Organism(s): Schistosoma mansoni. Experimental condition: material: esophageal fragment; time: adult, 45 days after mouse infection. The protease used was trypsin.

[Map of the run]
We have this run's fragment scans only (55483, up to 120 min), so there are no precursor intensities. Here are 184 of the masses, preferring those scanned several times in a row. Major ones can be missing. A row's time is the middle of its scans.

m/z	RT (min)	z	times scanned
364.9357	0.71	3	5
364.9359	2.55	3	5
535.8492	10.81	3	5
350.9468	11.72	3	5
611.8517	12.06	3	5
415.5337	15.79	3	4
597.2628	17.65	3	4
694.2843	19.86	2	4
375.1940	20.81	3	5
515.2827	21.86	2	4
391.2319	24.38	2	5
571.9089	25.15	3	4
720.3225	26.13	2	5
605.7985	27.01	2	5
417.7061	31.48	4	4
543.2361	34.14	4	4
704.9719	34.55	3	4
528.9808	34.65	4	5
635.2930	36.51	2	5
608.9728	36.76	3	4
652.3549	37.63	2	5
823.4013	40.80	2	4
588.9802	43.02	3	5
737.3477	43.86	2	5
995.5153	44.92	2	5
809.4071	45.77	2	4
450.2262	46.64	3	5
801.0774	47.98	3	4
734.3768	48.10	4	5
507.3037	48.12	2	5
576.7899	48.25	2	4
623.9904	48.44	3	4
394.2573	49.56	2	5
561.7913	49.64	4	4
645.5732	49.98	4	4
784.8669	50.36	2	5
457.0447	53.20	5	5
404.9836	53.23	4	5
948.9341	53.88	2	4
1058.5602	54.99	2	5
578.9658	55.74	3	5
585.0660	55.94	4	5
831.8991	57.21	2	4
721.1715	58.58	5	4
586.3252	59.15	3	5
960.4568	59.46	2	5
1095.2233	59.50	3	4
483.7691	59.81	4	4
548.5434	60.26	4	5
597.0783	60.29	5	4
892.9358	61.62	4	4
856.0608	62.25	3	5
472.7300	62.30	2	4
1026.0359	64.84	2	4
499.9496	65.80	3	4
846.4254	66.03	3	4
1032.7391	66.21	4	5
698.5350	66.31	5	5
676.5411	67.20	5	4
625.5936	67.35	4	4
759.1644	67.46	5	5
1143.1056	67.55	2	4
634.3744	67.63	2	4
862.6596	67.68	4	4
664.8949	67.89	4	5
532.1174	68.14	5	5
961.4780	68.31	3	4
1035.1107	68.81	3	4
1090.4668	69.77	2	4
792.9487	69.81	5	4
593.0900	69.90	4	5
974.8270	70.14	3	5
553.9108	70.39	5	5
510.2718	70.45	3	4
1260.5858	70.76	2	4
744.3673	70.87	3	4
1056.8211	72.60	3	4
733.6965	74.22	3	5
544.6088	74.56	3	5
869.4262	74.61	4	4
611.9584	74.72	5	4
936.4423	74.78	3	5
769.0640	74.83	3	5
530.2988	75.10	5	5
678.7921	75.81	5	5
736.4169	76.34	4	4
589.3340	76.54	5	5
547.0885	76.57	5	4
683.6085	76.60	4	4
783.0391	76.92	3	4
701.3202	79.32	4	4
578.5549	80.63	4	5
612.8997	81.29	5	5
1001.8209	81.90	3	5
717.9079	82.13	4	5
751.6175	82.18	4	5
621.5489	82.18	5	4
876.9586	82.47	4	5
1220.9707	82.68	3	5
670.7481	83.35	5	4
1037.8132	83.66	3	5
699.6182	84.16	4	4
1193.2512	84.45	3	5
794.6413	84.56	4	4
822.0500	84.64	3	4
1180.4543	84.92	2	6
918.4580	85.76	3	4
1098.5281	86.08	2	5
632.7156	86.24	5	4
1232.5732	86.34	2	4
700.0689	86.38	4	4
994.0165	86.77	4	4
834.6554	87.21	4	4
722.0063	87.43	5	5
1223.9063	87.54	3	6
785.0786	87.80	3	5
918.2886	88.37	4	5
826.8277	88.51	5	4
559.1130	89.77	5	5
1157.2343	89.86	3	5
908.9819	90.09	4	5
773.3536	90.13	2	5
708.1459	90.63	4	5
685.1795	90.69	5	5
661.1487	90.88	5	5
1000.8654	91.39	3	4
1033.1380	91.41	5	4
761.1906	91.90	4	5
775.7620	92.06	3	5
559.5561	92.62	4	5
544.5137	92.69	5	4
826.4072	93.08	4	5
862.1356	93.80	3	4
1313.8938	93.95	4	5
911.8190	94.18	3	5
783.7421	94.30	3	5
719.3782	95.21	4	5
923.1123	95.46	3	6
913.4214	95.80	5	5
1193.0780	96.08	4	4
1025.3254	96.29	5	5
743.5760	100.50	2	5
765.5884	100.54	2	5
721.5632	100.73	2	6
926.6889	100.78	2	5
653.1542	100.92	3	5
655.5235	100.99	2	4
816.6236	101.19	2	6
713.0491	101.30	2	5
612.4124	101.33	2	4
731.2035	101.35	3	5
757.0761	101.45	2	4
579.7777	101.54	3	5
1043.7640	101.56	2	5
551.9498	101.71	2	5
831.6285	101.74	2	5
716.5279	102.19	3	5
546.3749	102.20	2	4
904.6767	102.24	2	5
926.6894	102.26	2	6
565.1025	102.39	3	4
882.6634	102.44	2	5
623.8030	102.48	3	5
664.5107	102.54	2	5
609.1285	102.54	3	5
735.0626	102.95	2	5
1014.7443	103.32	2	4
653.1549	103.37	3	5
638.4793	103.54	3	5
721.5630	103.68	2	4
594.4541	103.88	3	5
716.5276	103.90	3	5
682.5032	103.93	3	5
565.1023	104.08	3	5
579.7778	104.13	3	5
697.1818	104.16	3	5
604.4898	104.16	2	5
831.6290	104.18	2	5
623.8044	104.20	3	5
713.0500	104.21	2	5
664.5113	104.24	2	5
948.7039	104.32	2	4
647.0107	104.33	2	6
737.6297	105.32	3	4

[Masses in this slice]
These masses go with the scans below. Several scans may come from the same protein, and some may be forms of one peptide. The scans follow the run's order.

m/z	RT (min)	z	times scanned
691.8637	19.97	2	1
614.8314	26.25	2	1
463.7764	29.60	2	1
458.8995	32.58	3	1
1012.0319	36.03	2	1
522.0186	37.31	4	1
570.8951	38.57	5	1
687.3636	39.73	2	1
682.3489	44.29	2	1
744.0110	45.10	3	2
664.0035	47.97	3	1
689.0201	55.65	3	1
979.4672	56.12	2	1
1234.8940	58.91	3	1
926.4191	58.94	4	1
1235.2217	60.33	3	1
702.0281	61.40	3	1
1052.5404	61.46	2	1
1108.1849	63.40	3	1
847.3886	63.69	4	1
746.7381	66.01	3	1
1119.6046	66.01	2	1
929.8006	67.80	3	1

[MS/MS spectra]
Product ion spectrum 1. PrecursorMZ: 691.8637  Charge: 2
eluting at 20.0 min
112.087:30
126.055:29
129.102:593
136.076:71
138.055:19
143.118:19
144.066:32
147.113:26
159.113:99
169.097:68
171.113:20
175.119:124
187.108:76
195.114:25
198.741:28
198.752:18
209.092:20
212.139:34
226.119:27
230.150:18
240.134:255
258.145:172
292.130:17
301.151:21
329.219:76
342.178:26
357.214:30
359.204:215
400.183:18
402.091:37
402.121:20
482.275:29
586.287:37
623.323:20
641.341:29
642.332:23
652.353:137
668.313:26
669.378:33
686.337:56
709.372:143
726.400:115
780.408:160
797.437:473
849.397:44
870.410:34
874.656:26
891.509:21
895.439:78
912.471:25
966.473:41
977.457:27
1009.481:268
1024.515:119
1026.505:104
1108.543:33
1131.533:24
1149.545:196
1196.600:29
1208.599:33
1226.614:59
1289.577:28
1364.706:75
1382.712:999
Call: VSAVNDAGPGRPSR
Probability correct: 99%
Labelled peaks: 112.087: imm. R-NH3, 143.118: internal AV-CO, 159.113: a2, 169.097: b2-H2O, 171.113: internal AV, 175.119: y1, 187.108: b2, 226.119: internal AGP, 230.150: a3, 240.134: b3-H2O, 258.145: b3, 329.219: a4, 342.178: y3-NH3, 357.214: b4, 359.204: y3, 400.183: internal AVND, 586.287: b6, 642.332: y13++, 652.353: y6-NH3, 669.378: y6, 709.372: y7-NH3, 726.400: y7, 780.408: y8-NH3, 797.437: y8, 895.439: y9-NH3, 912.471: y9, 1009.481: y10-NH3, 1024.515: b11, 1026.505: y10, 1108.543: y11-NH3, 1196.600: y12, 1208.599: b13, 1382.712: precursor

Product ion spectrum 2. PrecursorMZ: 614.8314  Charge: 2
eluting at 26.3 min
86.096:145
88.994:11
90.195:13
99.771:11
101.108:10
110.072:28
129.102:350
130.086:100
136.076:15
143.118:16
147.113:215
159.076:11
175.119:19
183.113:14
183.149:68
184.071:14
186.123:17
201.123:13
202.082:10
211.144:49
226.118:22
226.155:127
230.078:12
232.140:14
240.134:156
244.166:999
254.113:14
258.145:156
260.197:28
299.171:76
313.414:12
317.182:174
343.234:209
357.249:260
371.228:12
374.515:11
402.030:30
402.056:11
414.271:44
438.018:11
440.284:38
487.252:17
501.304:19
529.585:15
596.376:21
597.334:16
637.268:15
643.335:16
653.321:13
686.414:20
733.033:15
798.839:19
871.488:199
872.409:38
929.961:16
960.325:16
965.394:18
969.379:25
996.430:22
Call: NDKGQDTLPIK
Probability correct: 99%
Labelled peaks: 86.096: imm. L/I, 101.108: imm. K, 129.102: y1-H2O, 130.086: y1-NH3, 147.113: y1, 202.082: a2, 230.078: b2, 260.197: y2, 357.249: y3, 686.414: y6, 871.488: y8, 872.409: b8

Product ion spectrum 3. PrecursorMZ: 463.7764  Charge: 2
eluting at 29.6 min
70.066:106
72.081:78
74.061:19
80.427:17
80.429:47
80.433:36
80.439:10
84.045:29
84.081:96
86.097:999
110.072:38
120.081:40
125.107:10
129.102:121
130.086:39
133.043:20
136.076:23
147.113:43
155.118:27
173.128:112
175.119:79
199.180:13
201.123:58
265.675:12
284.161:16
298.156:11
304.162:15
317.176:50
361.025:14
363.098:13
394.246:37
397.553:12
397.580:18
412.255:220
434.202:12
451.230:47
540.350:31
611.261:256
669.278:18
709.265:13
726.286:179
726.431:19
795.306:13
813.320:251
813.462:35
Call: LSWKPPAK
Probability correct: 99%
Labelled peaks: 70.066: imm. P, 84.081: imm. K-NH3, 86.097: imm. L/I, 129.102: y1-H2O, 130.086: y1-NH3, 147.113: y1, 173.128: a2, 201.123: b2, 394.246: y4-H2O, 412.255: y4, 540.350: y5, 726.431: y6, 813.462: y7
Probably co-isolated: LSDC[Carbamidomethyl]FER, 2+, precursor 463.70. Ions: 175.119: y1, 304.162: y2, 451.230: y3, 611.261: y4, 726.286: y5, 813.320: y6

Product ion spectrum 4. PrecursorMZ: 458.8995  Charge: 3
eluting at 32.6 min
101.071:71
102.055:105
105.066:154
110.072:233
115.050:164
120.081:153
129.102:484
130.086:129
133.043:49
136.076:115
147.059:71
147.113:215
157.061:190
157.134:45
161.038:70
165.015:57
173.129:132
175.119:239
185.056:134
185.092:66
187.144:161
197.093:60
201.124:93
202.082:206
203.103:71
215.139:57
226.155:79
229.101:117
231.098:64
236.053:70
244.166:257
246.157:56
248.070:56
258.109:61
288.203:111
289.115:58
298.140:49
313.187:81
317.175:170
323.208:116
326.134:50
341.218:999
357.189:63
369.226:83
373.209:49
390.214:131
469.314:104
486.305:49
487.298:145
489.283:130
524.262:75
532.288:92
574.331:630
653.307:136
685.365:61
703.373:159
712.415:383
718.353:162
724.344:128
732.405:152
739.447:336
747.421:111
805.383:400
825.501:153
Call: SNSC[Carbamidomethyl]TLGWKPPK
Probability correct: 99%
Labelled peaks: 129.102: y1-H2O, 130.086: y1-NH3, 133.043: imm. C(cam), 147.113: y1, 185.056: b2-NH3, 202.082: b2, 226.155: y2-H2O, 244.166: y2, 289.115: b3, 323.208: y3-H2O, 341.218: y3, 357.189: internal LGW, 469.314: y4, 712.415: y6, 825.501: y7
Probably co-isolated: LSNDVGWK, 2+, precursor 459.74. Ions: 201.124: b2, 390.214: y3, 489.283: y4, 718.353: y6, 805.383: y7

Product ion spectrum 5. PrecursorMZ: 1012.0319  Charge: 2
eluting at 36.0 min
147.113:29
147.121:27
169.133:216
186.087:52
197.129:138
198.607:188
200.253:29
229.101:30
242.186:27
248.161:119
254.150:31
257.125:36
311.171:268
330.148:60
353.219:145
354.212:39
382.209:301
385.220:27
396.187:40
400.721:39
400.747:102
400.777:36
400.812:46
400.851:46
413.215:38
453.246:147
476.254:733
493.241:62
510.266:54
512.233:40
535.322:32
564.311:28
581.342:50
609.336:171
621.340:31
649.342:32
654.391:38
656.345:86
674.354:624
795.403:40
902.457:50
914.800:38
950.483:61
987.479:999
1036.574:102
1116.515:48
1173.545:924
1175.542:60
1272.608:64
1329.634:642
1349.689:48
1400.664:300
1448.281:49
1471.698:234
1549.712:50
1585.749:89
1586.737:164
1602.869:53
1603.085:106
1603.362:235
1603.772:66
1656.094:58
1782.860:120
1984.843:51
Call: IKPVNAAGVGEPSEPTPMTK
Probability correct: 99%
Labelled peaks: 147.113: y1, 169.133: internal PV-CO, 186.087: internal NA, 197.129: internal PV, 229.101: internal PM, 242.186: b2, 248.161: y2, 257.125: internal NAA, 311.171: internal PVN, 330.148: internal TPM, 382.209: internal PVNA, 453.246: internal PVNAA, 476.254: y4, 510.266: internal PVNAAG, 512.233: internal PSEPT, 535.322: b5-NH3, 656.345: y6-H2O, 674.354: y6, 987.479: y9, 1036.574: b11, 1116.515: y10, 1173.545: y11, 1272.608: y12, 1329.634: y13, 1349.689: b14, 1400.664: y14, 1471.698: y15, 1585.749: y16

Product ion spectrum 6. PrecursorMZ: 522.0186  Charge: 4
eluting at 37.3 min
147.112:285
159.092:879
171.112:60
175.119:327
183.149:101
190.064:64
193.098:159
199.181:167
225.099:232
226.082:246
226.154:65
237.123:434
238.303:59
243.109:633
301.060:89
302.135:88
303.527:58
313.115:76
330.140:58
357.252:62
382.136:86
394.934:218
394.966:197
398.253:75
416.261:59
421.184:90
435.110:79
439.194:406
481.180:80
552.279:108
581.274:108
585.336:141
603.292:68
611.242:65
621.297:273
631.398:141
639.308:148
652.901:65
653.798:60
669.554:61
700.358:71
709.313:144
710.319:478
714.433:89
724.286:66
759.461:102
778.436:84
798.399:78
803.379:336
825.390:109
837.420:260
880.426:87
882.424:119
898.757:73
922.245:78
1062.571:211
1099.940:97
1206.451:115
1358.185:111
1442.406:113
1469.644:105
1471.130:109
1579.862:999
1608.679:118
Call: HSVDLSWTPPKHDGGNPIK
Probability correct: 99%
Labelled peaks: 147.112: y1, 159.092: imm. W, 225.099: b2, 302.135: internal SVD, 357.252: y3, 421.184: b4-H2O, 439.194: b4, 552.279: b5, 585.336: y6, 621.297: b6-H2O, 639.308: b6, 700.358: y7, 825.390: b7, 837.420: y8, 1062.571: y10

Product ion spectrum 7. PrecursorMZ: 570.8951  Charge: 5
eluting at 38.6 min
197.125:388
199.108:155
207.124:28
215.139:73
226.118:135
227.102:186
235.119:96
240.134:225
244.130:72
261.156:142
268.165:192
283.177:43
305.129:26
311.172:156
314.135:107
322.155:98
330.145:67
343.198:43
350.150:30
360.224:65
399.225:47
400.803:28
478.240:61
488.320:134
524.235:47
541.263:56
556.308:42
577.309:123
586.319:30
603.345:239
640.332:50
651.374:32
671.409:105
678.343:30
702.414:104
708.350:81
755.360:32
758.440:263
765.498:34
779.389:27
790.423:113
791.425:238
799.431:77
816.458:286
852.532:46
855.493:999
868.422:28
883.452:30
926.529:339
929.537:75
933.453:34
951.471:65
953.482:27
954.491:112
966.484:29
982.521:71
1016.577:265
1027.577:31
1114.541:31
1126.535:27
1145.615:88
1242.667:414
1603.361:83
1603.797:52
Call: ATAPHVMKDPSYPAAAPESLNVDKVNK
Probability correct: 99%
Labelled peaks: 226.118: b3-H2O, 240.134: internal PAA, 244.130: b3, 261.156: y2, 311.172: internal PAAA, 314.135: internal PES, 343.198: y3-NH3, 360.224: y3, 478.240: b5, 488.320: y4, 541.263: internal PESLN, 577.309: b6, 586.319: y5-NH3, 603.345: y5, 640.332: internal PESLNV, 702.414: y6, 708.350: b7, 799.431: y7-NH3, 816.458: y7, 929.537: y8, 933.453: b9-H2O, 951.471: b9, 1016.577: y9, 1145.615: y10, 1242.667: y11

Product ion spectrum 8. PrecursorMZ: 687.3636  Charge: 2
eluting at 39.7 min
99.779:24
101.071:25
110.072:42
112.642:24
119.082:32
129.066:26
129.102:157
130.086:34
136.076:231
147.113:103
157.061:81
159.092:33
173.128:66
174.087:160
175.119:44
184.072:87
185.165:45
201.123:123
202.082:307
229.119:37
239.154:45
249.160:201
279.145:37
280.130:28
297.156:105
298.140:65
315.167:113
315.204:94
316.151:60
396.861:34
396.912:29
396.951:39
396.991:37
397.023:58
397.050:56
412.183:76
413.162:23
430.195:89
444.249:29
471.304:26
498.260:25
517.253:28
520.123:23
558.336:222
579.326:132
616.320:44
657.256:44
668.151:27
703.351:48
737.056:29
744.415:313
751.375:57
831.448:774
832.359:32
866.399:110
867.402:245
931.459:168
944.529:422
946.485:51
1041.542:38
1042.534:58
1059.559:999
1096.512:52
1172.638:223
Call: NSIDLSWSRPAK
Probability correct: 99%
Labelled peaks: 129.102: y1-H2O, 130.086: y1-NH3, 147.113: y1, 159.092: imm. W, 174.087: a2, 184.072: b2-H2O, 201.123: y2-NH3, 202.082: b2, 229.119: internal ID, 297.156: b3-H2O, 298.140: b3-NH3, 315.167: b3, 315.204: y3, 316.151: internal SID, 412.183: b4-H2O, 430.195: b4, 471.304: y4, 517.253: internal SWSR, 558.336: y5, 744.415: y6, 831.448: y7, 944.529: y8, 1041.542: y9-H2O, 1042.534: y9-NH3, 1059.559: y9, 1172.638: y10

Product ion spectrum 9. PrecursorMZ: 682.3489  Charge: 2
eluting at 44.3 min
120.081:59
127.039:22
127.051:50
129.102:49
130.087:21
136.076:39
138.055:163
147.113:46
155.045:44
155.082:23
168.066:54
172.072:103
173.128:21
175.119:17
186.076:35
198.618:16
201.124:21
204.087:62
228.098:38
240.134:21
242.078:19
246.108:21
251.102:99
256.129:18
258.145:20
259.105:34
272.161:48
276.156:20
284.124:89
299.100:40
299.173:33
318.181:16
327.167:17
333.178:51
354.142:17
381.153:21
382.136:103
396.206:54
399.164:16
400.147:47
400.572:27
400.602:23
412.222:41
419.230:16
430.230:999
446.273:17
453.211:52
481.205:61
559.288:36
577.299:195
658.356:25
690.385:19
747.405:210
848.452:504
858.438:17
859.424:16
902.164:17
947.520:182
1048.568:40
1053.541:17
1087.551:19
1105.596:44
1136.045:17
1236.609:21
Call: GNSGTVTGLFPGEK
Probability correct: 99%
Labelled peaks: 120.081: imm. F, 129.102: y1-H2O, 130.087: y1-NH3, 147.113: y1, 155.045: b2-NH3, 155.082: internal PG, 172.072: b2, 173.128: internal TV-CO, 201.124: internal TV, 228.098: internal SGT-H2O, 242.078: b3-NH3, 246.108: internal SGT, 258.145: y2-H2O, 259.105: b3, 272.161: internal TGL, 276.156: y2, 284.124: internal PGE, 299.100: b4-NH3, 318.181: internal GLF, 333.178: y3, 399.164: b5-H2O, 400.147: b5-NH3, 412.222: y4-H2O, 419.230: internal TGLF, 430.230: y4, 559.288: y5-H2O, 577.299: y5, 690.385: y6, 747.405: y7, 848.452: y8, 947.520: y9, 1048.568: y10, 1105.596: y11

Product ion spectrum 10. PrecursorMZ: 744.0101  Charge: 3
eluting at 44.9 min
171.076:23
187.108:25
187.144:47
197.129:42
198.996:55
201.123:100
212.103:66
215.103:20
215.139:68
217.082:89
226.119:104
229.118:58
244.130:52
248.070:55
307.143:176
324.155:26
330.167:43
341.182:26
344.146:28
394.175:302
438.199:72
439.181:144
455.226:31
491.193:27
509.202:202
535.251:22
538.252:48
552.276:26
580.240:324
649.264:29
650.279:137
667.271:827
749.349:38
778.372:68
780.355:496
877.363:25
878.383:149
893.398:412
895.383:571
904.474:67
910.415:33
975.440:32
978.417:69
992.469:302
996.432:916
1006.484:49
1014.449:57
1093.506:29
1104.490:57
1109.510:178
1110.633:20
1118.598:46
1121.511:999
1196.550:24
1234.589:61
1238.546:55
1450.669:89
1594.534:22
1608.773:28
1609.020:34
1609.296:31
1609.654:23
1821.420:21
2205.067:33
Call: DKPNPPEDVEITDLSADSC[Carbamidomethyl]K
Probability correct: 98%
Labelled peaks: 187.108: internal DV-CO, 187.144: internal IT-CO, 197.129: internal IT-H2O, 201.123: internal LS, 212.103: internal PN, 215.103: internal DV, 215.139: internal IT, 217.082: internal TD, 226.119: b2-H2O, 229.118: internal VE, 244.130: b2, 248.070: internal SC[Carbamidomethyl], 307.143: y2, 324.155: b3-NH3, 330.167: internal ITD, 341.182: b3, 344.146: internal EDV, 394.175: y3, 438.199: b4-NH3, 439.181: internal PPED, 455.226: b4, 491.193: y4-H2O, 509.202: y4, 535.251: b5-NH3, 538.252: internal PPEDV, 552.276: b5, 580.240: y5, 649.264: y6-H2O, 650.279: internal PNPPED, 667.271: y6, 778.372: b7, 780.355: y7, 893.398: b8, 895.383: y8, 910.415: b17-NH3++, 975.440: b9-NH3, 978.417: y9-H2O, 992.469: b9, 996.432: y9, 1104.490: b10-NH3, 1109.510: y10, 1121.511: b10, 1234.589: b11, 1238.546: y11, 1450.669: b13

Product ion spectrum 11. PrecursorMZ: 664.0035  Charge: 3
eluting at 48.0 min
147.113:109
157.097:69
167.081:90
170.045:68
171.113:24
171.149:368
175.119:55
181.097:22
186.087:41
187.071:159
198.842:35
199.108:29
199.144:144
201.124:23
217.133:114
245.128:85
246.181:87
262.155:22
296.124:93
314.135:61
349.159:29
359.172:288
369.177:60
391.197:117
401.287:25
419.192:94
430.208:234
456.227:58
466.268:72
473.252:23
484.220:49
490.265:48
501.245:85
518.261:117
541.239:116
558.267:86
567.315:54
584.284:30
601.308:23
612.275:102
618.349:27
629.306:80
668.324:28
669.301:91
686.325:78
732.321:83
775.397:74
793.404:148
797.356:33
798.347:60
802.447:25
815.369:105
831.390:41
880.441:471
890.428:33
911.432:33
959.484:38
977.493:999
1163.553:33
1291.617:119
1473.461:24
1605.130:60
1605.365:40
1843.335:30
Call: VVPFNAAGAGEPSEPTGYVK
Probability correct: 99%
Labelled peaks: 147.113: y1, 171.113: internal PT-CO, 171.149: a2, 181.097: internal PT-H2O, 186.087: internal NA, 187.071: internal GE, 199.108: internal PT, 199.144: b2, 217.133: internal PF-CO, 245.128: internal PF, 246.181: y2, 296.124: internal EPS-H2O, 314.135: internal EPS, 359.172: internal PFN, 419.192: internal PTGY, 430.208: internal PFNA, 466.268: y4, 501.245: internal PFNAA, 518.261: internal PTGYV, 558.267: internal PFNAAG, 567.315: y5, 775.397: y7-H2O, 793.404: y7, 880.441: y8, 959.484: y9-H2O, 977.493: y9, 1163.553: y11, 1291.617: y13

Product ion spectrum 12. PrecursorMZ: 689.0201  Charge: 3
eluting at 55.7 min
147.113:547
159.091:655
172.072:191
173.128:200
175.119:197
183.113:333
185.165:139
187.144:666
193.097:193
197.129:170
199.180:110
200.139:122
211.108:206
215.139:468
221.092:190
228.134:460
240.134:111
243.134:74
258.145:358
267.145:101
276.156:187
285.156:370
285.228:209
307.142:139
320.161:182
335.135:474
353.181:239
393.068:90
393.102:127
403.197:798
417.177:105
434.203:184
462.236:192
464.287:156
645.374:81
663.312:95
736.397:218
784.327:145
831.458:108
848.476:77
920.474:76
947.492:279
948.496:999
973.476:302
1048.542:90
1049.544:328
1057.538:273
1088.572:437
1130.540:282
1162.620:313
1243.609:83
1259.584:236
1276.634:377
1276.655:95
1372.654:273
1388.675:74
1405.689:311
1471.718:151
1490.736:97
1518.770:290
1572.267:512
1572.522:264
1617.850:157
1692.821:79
Call: INGYVIEFRPVNGGSWEK
Probability correct: 99%
Labelled peaks: 147.113: y1, 159.091: imm. W, 200.139: a2, 211.108: b2-NH3, 228.134: b2, 258.145: y2-H2O, 267.145: b3-H2O, 276.156: y2, 285.156: b3, 320.161: internal GYV, 335.135: internal NGY, 434.203: internal NGYV, 462.236: y3, 663.312: y6, 973.476: y9, 1405.689: y12, 1518.770: y13, 1617.850: y14

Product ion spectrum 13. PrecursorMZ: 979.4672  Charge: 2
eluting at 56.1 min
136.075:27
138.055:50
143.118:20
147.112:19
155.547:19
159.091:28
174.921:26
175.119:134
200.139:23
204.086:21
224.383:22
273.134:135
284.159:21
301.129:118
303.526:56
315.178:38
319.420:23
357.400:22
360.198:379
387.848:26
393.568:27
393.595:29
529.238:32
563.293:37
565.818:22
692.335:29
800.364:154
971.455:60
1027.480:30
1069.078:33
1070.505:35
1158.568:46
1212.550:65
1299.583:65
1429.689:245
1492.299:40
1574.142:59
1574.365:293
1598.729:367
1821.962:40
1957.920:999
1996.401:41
Call: NWIDLSWSRPNNDGGAR
Probability correct: 90%
Labelled peaks: 159.091: imm. W, 175.119: y1, 273.134: a2, 301.129: b2, 360.198: y4, 529.238: b4, 800.364: y8, 1158.568: b9, 1212.550: y11-NH3, 1299.583: y12-NH3, 1429.689: y13, 1598.729: b13, 1957.920: precursor

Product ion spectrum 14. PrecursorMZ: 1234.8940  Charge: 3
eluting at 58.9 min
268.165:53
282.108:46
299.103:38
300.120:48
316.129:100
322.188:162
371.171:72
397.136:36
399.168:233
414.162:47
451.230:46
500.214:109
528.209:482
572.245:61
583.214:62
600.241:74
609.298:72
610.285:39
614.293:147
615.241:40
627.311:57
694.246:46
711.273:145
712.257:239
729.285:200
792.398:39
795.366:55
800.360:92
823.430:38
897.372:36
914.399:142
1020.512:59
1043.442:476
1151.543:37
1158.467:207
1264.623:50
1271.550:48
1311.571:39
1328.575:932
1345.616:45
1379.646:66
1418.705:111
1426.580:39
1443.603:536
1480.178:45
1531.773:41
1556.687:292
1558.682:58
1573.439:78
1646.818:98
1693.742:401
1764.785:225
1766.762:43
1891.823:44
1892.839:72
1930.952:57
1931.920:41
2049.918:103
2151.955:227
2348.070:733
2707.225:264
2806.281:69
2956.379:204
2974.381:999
Call: NSPDWEPAVSGNTPVTGTQAHIDGLDENGEYEFR
Probability correct: 99%
Labelled peaks: 268.165: internal PAV, 282.108: b3-NH3, 300.120: internal SPD, 316.129: internal WE, 322.188: y2, 397.136: b4-NH3, 399.168: internal PDW, 414.162: b4, 451.230: y3, 528.209: internal PDWE, 572.245: a5, 583.214: b5-NH3, 600.241: b5, 614.293: y4, 711.273: b6-H2O, 712.257: b6-NH3, 729.285: b6, 800.360: y6, 897.372: b8, 914.399: y7, 1043.442: y8, 1158.467: y9, 1271.550: y10, 1328.575: y11, 1426.580: y12-NH3, 1443.603: y12, 1556.687: y13, 1693.742: y14, 1764.785: y15, 1892.839: y16, 2151.955: y19, 2348.070: y21, 2707.225: y25, 2806.281: y26, 2956.379: y28-H2O, 2974.381: y28

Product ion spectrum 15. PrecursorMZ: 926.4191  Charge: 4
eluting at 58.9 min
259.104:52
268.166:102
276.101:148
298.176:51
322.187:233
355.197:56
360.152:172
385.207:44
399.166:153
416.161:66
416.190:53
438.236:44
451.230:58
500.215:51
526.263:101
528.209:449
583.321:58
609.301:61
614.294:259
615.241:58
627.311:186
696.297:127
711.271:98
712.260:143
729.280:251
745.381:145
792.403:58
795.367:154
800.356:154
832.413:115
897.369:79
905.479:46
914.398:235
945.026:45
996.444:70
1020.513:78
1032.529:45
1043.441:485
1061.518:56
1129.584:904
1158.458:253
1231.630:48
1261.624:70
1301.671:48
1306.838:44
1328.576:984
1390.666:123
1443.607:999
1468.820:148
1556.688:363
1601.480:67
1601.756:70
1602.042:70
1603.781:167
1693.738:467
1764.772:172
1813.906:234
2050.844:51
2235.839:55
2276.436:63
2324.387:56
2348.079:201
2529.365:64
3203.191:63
The same neutral mass as scan 14, at another charge and at about the same time. Shared peaks include scan 14's y8, y9, y11, y12, y13, y14, y15 and y21.
Call: NSPDWEPAVSGNTPVTGTQAHIDGLDENGEYEFR
Probability correct: 90%
Labelled peaks: 259.104: internal SGN, 268.166: internal PAV, 298.176: internal TPV, 322.187: y2, 355.197: internal PAVS, 360.152: internal SGNT, 399.166: internal PDW, 451.230: y3, 526.263: internal PAVSGN, 528.209: internal PDWE, 614.294: y4, 696.297: internal PDWEPA, 711.271: b6-H2O, 712.260: b6-NH3, 729.280: b6, 800.356: y6, 897.369: b8, 914.398: y7, 996.444: b9, 1043.441: y8, 1158.458: y9, 1328.576: y11, 1443.607: y12, 1556.688: y13, 1693.738: y14, 1764.772: y15, 2348.079: y21
Probably co-isolated: LLVSPRPPSPVTHSPPPEIAQSLATPSLSPSLDSAR, 4+, precursor 926.25. Ions: 745.381: y7, 832.413: y8, 1032.529: y10, 1129.584: y11, 1301.671: y13, 1468.820: b14

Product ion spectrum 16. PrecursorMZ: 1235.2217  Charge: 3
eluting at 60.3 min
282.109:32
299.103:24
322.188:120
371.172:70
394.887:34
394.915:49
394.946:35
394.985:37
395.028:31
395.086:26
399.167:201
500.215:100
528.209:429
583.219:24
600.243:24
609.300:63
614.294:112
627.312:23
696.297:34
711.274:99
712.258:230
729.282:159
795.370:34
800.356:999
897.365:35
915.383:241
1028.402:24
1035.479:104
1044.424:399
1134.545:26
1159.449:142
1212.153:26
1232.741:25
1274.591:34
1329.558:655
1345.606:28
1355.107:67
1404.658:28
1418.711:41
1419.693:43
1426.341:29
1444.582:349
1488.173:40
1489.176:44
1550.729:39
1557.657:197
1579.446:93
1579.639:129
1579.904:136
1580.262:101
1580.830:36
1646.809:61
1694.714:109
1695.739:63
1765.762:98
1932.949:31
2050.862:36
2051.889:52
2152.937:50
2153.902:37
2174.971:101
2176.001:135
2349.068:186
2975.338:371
Relative to scan 14, this peptide measures about 0.98 Da heavier. The peaks in common include that scan's b5, b6, b8, y2, y4 and y6. Shifted by that mass: scan 14's y7 to 915.383, y8 to 1044.424, y9 to 1159.449, y11 to 1329.558, y12 to 1444.582.
Call: NSPDWEPAVSGNTPVTGTQAHIDGLDEN[Deamidated]GEYEFR
Probability correct: 99%
Labelled peaks: 282.109: b3-NH3, 322.188: y2, 399.167: internal PDW, 528.209: internal PDWE, 583.219: b5-NH3, 600.243: b5, 614.294: y4, 696.297: internal PDWEPA, 711.274: b6-H2O, 712.258: b6-NH3, 729.282: b6, 800.356: y6, 897.365: b8, 915.383: y7, 1044.424: y8, 1159.449: y9, 1329.558: y11, 1345.606: y25-H2O++, 1444.582: y12, 1488.173: y28++, 1557.657: y13, 1694.714: y14, 1765.762: y15, 2051.889: y18, 2152.937: y19, 2349.068: y21, 2975.338: y28

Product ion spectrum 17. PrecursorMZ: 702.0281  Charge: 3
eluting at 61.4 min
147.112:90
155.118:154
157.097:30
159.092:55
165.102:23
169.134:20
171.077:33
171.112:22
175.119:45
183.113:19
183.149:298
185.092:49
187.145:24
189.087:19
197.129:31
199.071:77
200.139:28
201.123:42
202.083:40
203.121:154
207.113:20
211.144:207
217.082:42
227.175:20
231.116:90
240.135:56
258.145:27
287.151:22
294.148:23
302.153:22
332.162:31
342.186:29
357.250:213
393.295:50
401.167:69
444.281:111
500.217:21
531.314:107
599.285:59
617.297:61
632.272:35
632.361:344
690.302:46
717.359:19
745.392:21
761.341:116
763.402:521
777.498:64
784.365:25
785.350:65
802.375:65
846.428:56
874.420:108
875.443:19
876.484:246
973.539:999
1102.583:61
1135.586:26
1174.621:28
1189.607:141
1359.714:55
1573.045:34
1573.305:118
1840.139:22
Call: VMAENSLGLSEPLMTSSPIK
Probability correct: 99%
Labelled peaks: 147.112: y1, 157.097: internal SP-CO, 171.077: internal TS-H2O, 171.112: internal LG, 183.113: internal SL-H2O, 183.149: internal PL-CO, 185.092: internal SP, 189.087: internal TS, 199.071: internal SE-H2O, 201.123: internal SL, 202.083: internal NS, 203.121: a2, 211.144: internal PL, 217.082: internal SE, 231.116: b2, 240.135: internal SLG-H2O, 258.145: internal SLG, 302.153: b3, 342.186: internal PLM, 357.250: y3, 444.281: y4, 531.314: y5, 617.297: internal PLMTSS, 632.272: b6, 632.361: y6, 745.392: y7-H2O, 763.402: y7, 784.365: b8-H2O, 785.350: b8-NH3, 802.375: b8, 876.484: y8, 973.539: y9, 1102.583: y10, 1189.607: y11, 1359.714: y13

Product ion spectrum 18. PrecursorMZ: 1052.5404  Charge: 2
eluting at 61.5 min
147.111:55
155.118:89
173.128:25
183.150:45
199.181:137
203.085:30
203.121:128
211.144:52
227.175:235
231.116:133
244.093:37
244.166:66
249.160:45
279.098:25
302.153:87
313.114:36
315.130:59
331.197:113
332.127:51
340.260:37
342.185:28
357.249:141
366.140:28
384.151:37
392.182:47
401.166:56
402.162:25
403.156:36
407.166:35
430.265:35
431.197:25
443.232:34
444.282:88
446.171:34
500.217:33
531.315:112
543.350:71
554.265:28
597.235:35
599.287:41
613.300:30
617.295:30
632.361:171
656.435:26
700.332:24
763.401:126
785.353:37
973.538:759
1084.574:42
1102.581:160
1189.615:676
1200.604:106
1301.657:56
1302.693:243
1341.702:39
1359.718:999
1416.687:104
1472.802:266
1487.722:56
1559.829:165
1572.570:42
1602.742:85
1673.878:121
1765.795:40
The same neutral mass as scan 17, in a different charge state and at about the same time. The peaks in common include scan 17's y4, y5, y6, y7, y9, y10, y11 and y13.
Call: VMAENSLGLSEPLMTSSPIK
Probability correct: 99%
Labelled peaks: 147.111: y1, 183.150: internal PL-CO, 203.085: internal MA, 203.121: a2, 211.144: internal PL, 231.116: b2, 244.093: internal EN, 302.153: b3, 315.130: internal AEN, 332.127: internal MAE, 342.185: internal PLM, 357.249: y3, 402.162: internal AENS, 431.197: b4, 443.232: internal PLMT, 444.282: y4, 446.171: internal MAEN, 531.315: y5, 617.295: internal PLMTSS, 632.361: y6, 763.401: y7, 785.353: b8-NH3, 973.538: y9, 1084.574: y10-H2O, 1102.581: y10, 1189.615: y11, 1302.693: y12, 1341.702: y13-H2O, 1359.718: y13, 1472.802: y14, 1559.829: y15, 1673.878: y16

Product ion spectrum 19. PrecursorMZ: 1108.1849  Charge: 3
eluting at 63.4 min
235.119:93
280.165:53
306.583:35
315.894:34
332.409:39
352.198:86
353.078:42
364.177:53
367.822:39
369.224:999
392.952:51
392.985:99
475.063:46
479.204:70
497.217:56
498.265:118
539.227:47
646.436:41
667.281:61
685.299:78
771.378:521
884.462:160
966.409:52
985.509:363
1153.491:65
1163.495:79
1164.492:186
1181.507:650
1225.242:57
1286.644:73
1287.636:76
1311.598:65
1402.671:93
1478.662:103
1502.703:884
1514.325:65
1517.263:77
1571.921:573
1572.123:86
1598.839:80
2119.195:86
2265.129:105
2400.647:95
Call: HPFDPPSGMSQPTVENVTDDSVTLSWEPPR
Probability correct: 90%
Labelled peaks: 235.119: b2, 352.198: y3-NH3, 364.177: b3-H2O, 369.224: y3, 479.204: b4-H2O, 497.217: b4, 498.265: y4, 771.378: y6, 884.462: y7, 966.409: b9, 985.509: y8, 1163.495: b11-H2O, 1164.492: b11-NH3, 1181.507: b11, 1286.644: y11, 1287.636: y11 13C, 1311.598: b25-NH3++, 1478.662: b14, 1502.703: y13

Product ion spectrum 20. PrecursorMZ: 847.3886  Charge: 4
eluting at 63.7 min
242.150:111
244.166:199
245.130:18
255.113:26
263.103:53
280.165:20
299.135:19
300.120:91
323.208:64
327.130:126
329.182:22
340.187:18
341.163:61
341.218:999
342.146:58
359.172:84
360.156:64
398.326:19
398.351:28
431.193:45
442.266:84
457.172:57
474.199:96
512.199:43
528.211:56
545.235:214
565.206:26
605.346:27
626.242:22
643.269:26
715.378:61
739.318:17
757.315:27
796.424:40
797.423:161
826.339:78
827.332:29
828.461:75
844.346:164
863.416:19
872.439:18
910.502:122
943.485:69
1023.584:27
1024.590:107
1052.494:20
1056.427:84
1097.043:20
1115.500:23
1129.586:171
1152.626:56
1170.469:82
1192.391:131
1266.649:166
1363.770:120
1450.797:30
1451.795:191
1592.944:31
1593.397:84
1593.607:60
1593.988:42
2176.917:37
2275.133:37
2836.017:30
Call: NPFDAPDSPDNLNMDSFDKHSVDLSWTPPK
Probability correct: 99%
Labelled peaks: 244.166: y2, 245.130: internal PF, 263.103: internal FD, 300.120: internal PDS, 323.208: y3-H2O, 327.130: internal PDN, 341.163: b3-H2O, 341.218: y3, 342.146: b3-NH3, 359.172: b3, 360.156: internal PFD, 431.193: internal PFDA, 442.266: y4, 457.172: b4-NH3, 474.199: b4, 512.199: internal PDSPD, 528.211: b5-NH3, 545.235: b5, 626.242: internal PDSPDN, 643.269: internal PFDAPD, 715.378: y6, 757.315: b7, 826.339: b8-H2O, 828.461: y7, 844.346: b8, 872.439: y15++, 943.485: y8, 1052.494: y18++, 1056.427: b10, 1129.586: y10, 1170.469: b11, 1266.649: y11

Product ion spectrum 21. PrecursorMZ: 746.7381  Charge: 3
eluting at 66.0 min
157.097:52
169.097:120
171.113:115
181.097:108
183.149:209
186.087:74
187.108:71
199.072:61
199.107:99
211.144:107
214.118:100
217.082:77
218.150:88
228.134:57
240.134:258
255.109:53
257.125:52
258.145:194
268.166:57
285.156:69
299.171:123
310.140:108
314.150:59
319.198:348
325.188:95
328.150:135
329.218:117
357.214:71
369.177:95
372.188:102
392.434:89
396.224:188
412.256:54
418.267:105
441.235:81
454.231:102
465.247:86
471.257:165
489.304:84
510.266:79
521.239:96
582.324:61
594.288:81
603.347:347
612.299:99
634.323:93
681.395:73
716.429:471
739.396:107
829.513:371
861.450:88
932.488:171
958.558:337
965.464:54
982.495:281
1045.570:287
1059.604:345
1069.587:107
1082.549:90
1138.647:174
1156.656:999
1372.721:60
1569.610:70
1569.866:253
Call: VSAVNPLGQSEPTELLNAVTAK
Probability correct: 99%
Labelled peaks: 169.097: b2-H2O, 171.113: internal AV, 181.097: internal PT-H2O, 183.149: internal PL-CO, 186.087: internal GQ, 187.108: b2, 199.072: internal SE-H2O, 199.107: internal PT, 211.144: internal PL, 214.118: internal VN, 217.082: internal SE, 218.150: y2, 228.134: internal LN, 240.134: b3-H2O, 258.145: b3, 268.166: internal PLG, 285.156: internal AVN, 299.171: internal LGQ, 310.140: internal EPT-H2O, 319.198: y3, 325.188: internal NPL, 328.150: internal EPT, 329.218: a4, 357.214: b4, 372.188: internal SAVN, 396.224: internal PLGQ, 412.256: internal LLNA, 418.267: y4, 441.235: internal PTEL, 454.231: b5-NH3, 471.257: b5, 489.304: y5, 603.347: y6, 612.299: internal PLGQSE, 681.395: b7, 716.429: y7, 829.513: y8, 932.488: y18-H2O++, 958.558: y9, 1059.604: y10, 1082.549: b11, 1138.647: y11-H2O, 1156.656: y11, 1372.721: y13

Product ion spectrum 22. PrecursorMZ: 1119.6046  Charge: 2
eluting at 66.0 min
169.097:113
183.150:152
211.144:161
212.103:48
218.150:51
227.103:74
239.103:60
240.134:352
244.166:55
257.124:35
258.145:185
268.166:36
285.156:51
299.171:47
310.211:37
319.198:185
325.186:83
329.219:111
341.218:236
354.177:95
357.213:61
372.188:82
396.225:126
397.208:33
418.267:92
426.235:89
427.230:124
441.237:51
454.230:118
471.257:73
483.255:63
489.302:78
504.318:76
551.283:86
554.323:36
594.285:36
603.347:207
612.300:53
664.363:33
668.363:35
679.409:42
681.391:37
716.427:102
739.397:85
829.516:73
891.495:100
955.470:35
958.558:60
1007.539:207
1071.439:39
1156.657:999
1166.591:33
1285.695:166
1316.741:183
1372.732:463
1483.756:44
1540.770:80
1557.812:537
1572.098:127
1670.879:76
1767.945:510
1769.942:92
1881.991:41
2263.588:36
Same neutral mass as scan 21, in a different charge state and at about the same time. The peaks in common include that scan's y4, y5, y6, y7, y8, y9, y11 and y13.
Call: VSAVNPLGQSEPTELLNAVTAK
Probability correct: 99%
Labelled peaks: 169.097: b2-H2O, 183.150: internal PL-CO, 211.144: internal PL, 212.103: internal NP, 218.150: y2, 227.103: internal EP, 240.134: b3-H2O, 258.145: b3, 268.166: internal PLG, 285.156: internal AVN, 299.171: internal LGQ, 319.198: y3, 325.186: internal NPL, 329.219: a4, 341.218: internal LLN, 357.213: b4, 372.188: internal SAVN, 396.225: internal PLGQ, 418.267: y4, 441.237: internal PTEL, 454.230: b5-NH3, 471.257: b5, 483.255: internal PLGQS, 489.302: y5, 551.283: b6-NH3, 554.323: internal PTELL, 603.347: y6, 612.300: internal PLGQSE, 664.363: b7-NH3, 668.363: internal PTELLN, 681.391: b7, 716.427: y7, 829.516: y8, 958.558: y9, 1156.657: y11, 1285.695: y12, 1372.732: y13, 1483.756: y14-NH3, 1557.812: y15, 1767.945: y17, 1881.991: y18

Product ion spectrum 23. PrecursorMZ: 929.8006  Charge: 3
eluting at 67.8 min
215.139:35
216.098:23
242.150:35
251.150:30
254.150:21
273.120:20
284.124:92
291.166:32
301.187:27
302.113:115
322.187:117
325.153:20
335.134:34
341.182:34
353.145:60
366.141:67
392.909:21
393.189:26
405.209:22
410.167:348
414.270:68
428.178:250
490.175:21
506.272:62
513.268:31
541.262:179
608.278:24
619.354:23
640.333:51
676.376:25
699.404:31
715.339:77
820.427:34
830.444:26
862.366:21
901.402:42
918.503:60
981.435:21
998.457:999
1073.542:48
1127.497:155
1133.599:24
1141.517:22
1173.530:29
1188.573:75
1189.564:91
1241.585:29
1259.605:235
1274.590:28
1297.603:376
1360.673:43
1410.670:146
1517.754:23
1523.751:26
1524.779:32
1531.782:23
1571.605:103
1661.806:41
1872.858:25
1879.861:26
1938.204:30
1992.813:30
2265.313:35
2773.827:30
Call: QATSGLVTNPSAHLIGLEPGETYEFR
Probability correct: 90%
Labelled peaks: 216.098: internal TN, 251.150: internal HL, 284.124: b3-NH3, 322.187: y2, 393.189: internal PSAH, 428.178: b5-NH3, 506.272: internal PSAHL, 541.262: b6-NH3, 619.354: internal PSAHLI, 640.333: b7-NH3, 715.339: y5, 901.402: y7, 981.435: y8-NH3, 998.457: y8, 1127.497: y9, 1297.603: y11, 1360.673: b14-NH3

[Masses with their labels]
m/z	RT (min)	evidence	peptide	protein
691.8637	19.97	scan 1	VSAVNDAGPGRPSR	non-specific serine/threonine protein kinase (A0A5K4ELN3)
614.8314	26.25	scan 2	NDKGQDTLPIK	non-specific serine/threonine protein kinase (A0A5K4ELN3)
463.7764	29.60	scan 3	LSWKPPAK	non-specific serine/threonine protein kinase (A0A5K4ELN3)
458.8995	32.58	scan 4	SNSC[Carbamidomethyl]TLGWKPPK	non-specific serine/threonine protein kinase (A0A5K4ELN3)
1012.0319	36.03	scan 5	IKPVNAAGVGEPSEPTPMTK	non-specific serine/threonine protein kinase (A0A5K4ELN3)
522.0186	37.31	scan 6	HSVDLSWTPPKHDGGNPIK	non-specific serine/threonine protein kinase (A0A5K4ELN3)
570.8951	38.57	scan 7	ATAPHVMKDPSYPAAAPESLNVDKVNK	non-specific serine/threonine protein kinase (A0A5K4ELN3)
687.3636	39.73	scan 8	NSIDLSWSRPAK	non-specific serine/threonine protein kinase (A0A5K4ELN3)
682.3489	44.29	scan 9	GNSGTVTGLFPGEK	non-specific serine/threonine protein kinase (A0A5K4ELN3)
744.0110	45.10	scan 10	DKPNPPEDVEITDLSADSC[Carbamidomethyl]K	non-specific serine/threonine protein kinase (A0A5K4ELN3)
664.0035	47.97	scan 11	VVPFNAAGAGEPSEPTGYVK	non-specific serine/threonine protein kinase (A0A5K4ELN3)
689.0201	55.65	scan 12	INGYVIEFRPVNGGSWEK	non-specific serine/threonine protein kinase (A0A5K4ELN3)
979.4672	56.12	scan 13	NWIDLSWSRPNNDGGAR	non-specific serine/threonine protein kinase (A0A5K4ELN3)
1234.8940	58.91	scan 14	NSPDWEPAVSGNTPVTGTQAHIDGLDENGEYEFR	non-specific serine/threonine protein kinase (A0A5K4ELN3)
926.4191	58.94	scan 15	NSPDWEPAVSGNTPVTGTQAHIDGLDENGEYEFR	non-specific serine/threonine protein kinase (A0A5K4ELN3)
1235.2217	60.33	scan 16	NSPDWEPAVSGNTPVTGTQAHIDGLDEN[Deamidated]GEYEFR	non-specific serine/threonine protein kinase (A0A5K4ELN3)
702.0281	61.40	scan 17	VMAENSLGLSEPLMTSSPIK	non-specific serine/threonine protein kinase (A0A5K4ELN3)
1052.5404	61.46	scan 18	VMAENSLGLSEPLMTSSPIK	non-specific serine/threonine protein kinase (A0A5K4ELN3)
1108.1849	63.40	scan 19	HPFDPPSGMSQPTVENVTDDSVTLSWEPPR	non-specific serine/threonine protein kinase (A0A5K4ELN3)
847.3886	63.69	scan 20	NPFDAPDSPDNLNMDSFDKHSVDLSWTPPK	non-specific serine/threonine protein kinase (A0A5K4ELN3)
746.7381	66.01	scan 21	VSAVNPLGQSEPTELLNAVTAK	non-specific serine/threonine protein kinase (A0A5K4ELN3)
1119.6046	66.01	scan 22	VSAVNPLGQSEPTELLNAVTAK	non-specific serine/threonine protein kinase (A0A5K4ELN3)
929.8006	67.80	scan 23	QATSGLVTNPSAHLIGLEPGETYEFR	non-specific serine/threonine protein kinase (A0A5K4ELN3)

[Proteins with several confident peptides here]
- Scans 1, 2, 3, 4, 5, 6, 7, 8, 9, 10, 11, 12, 13, 14, 15, 16, 17, 18, 19, 20, 21, 22 and 23: 19 peptides of non-specific serine/threonine protein kinase (A0A5K4ELN3). These scans cover residues 3599-3610, 3627-3680, 3686-3713, 3761-3820, 3835-3901, 4166-4185, 4188-4217, 4264-4283, 4373-4383, 4404-4415, 4522-4539, 4547-4560 and 4606-4622 of its 6393 residues.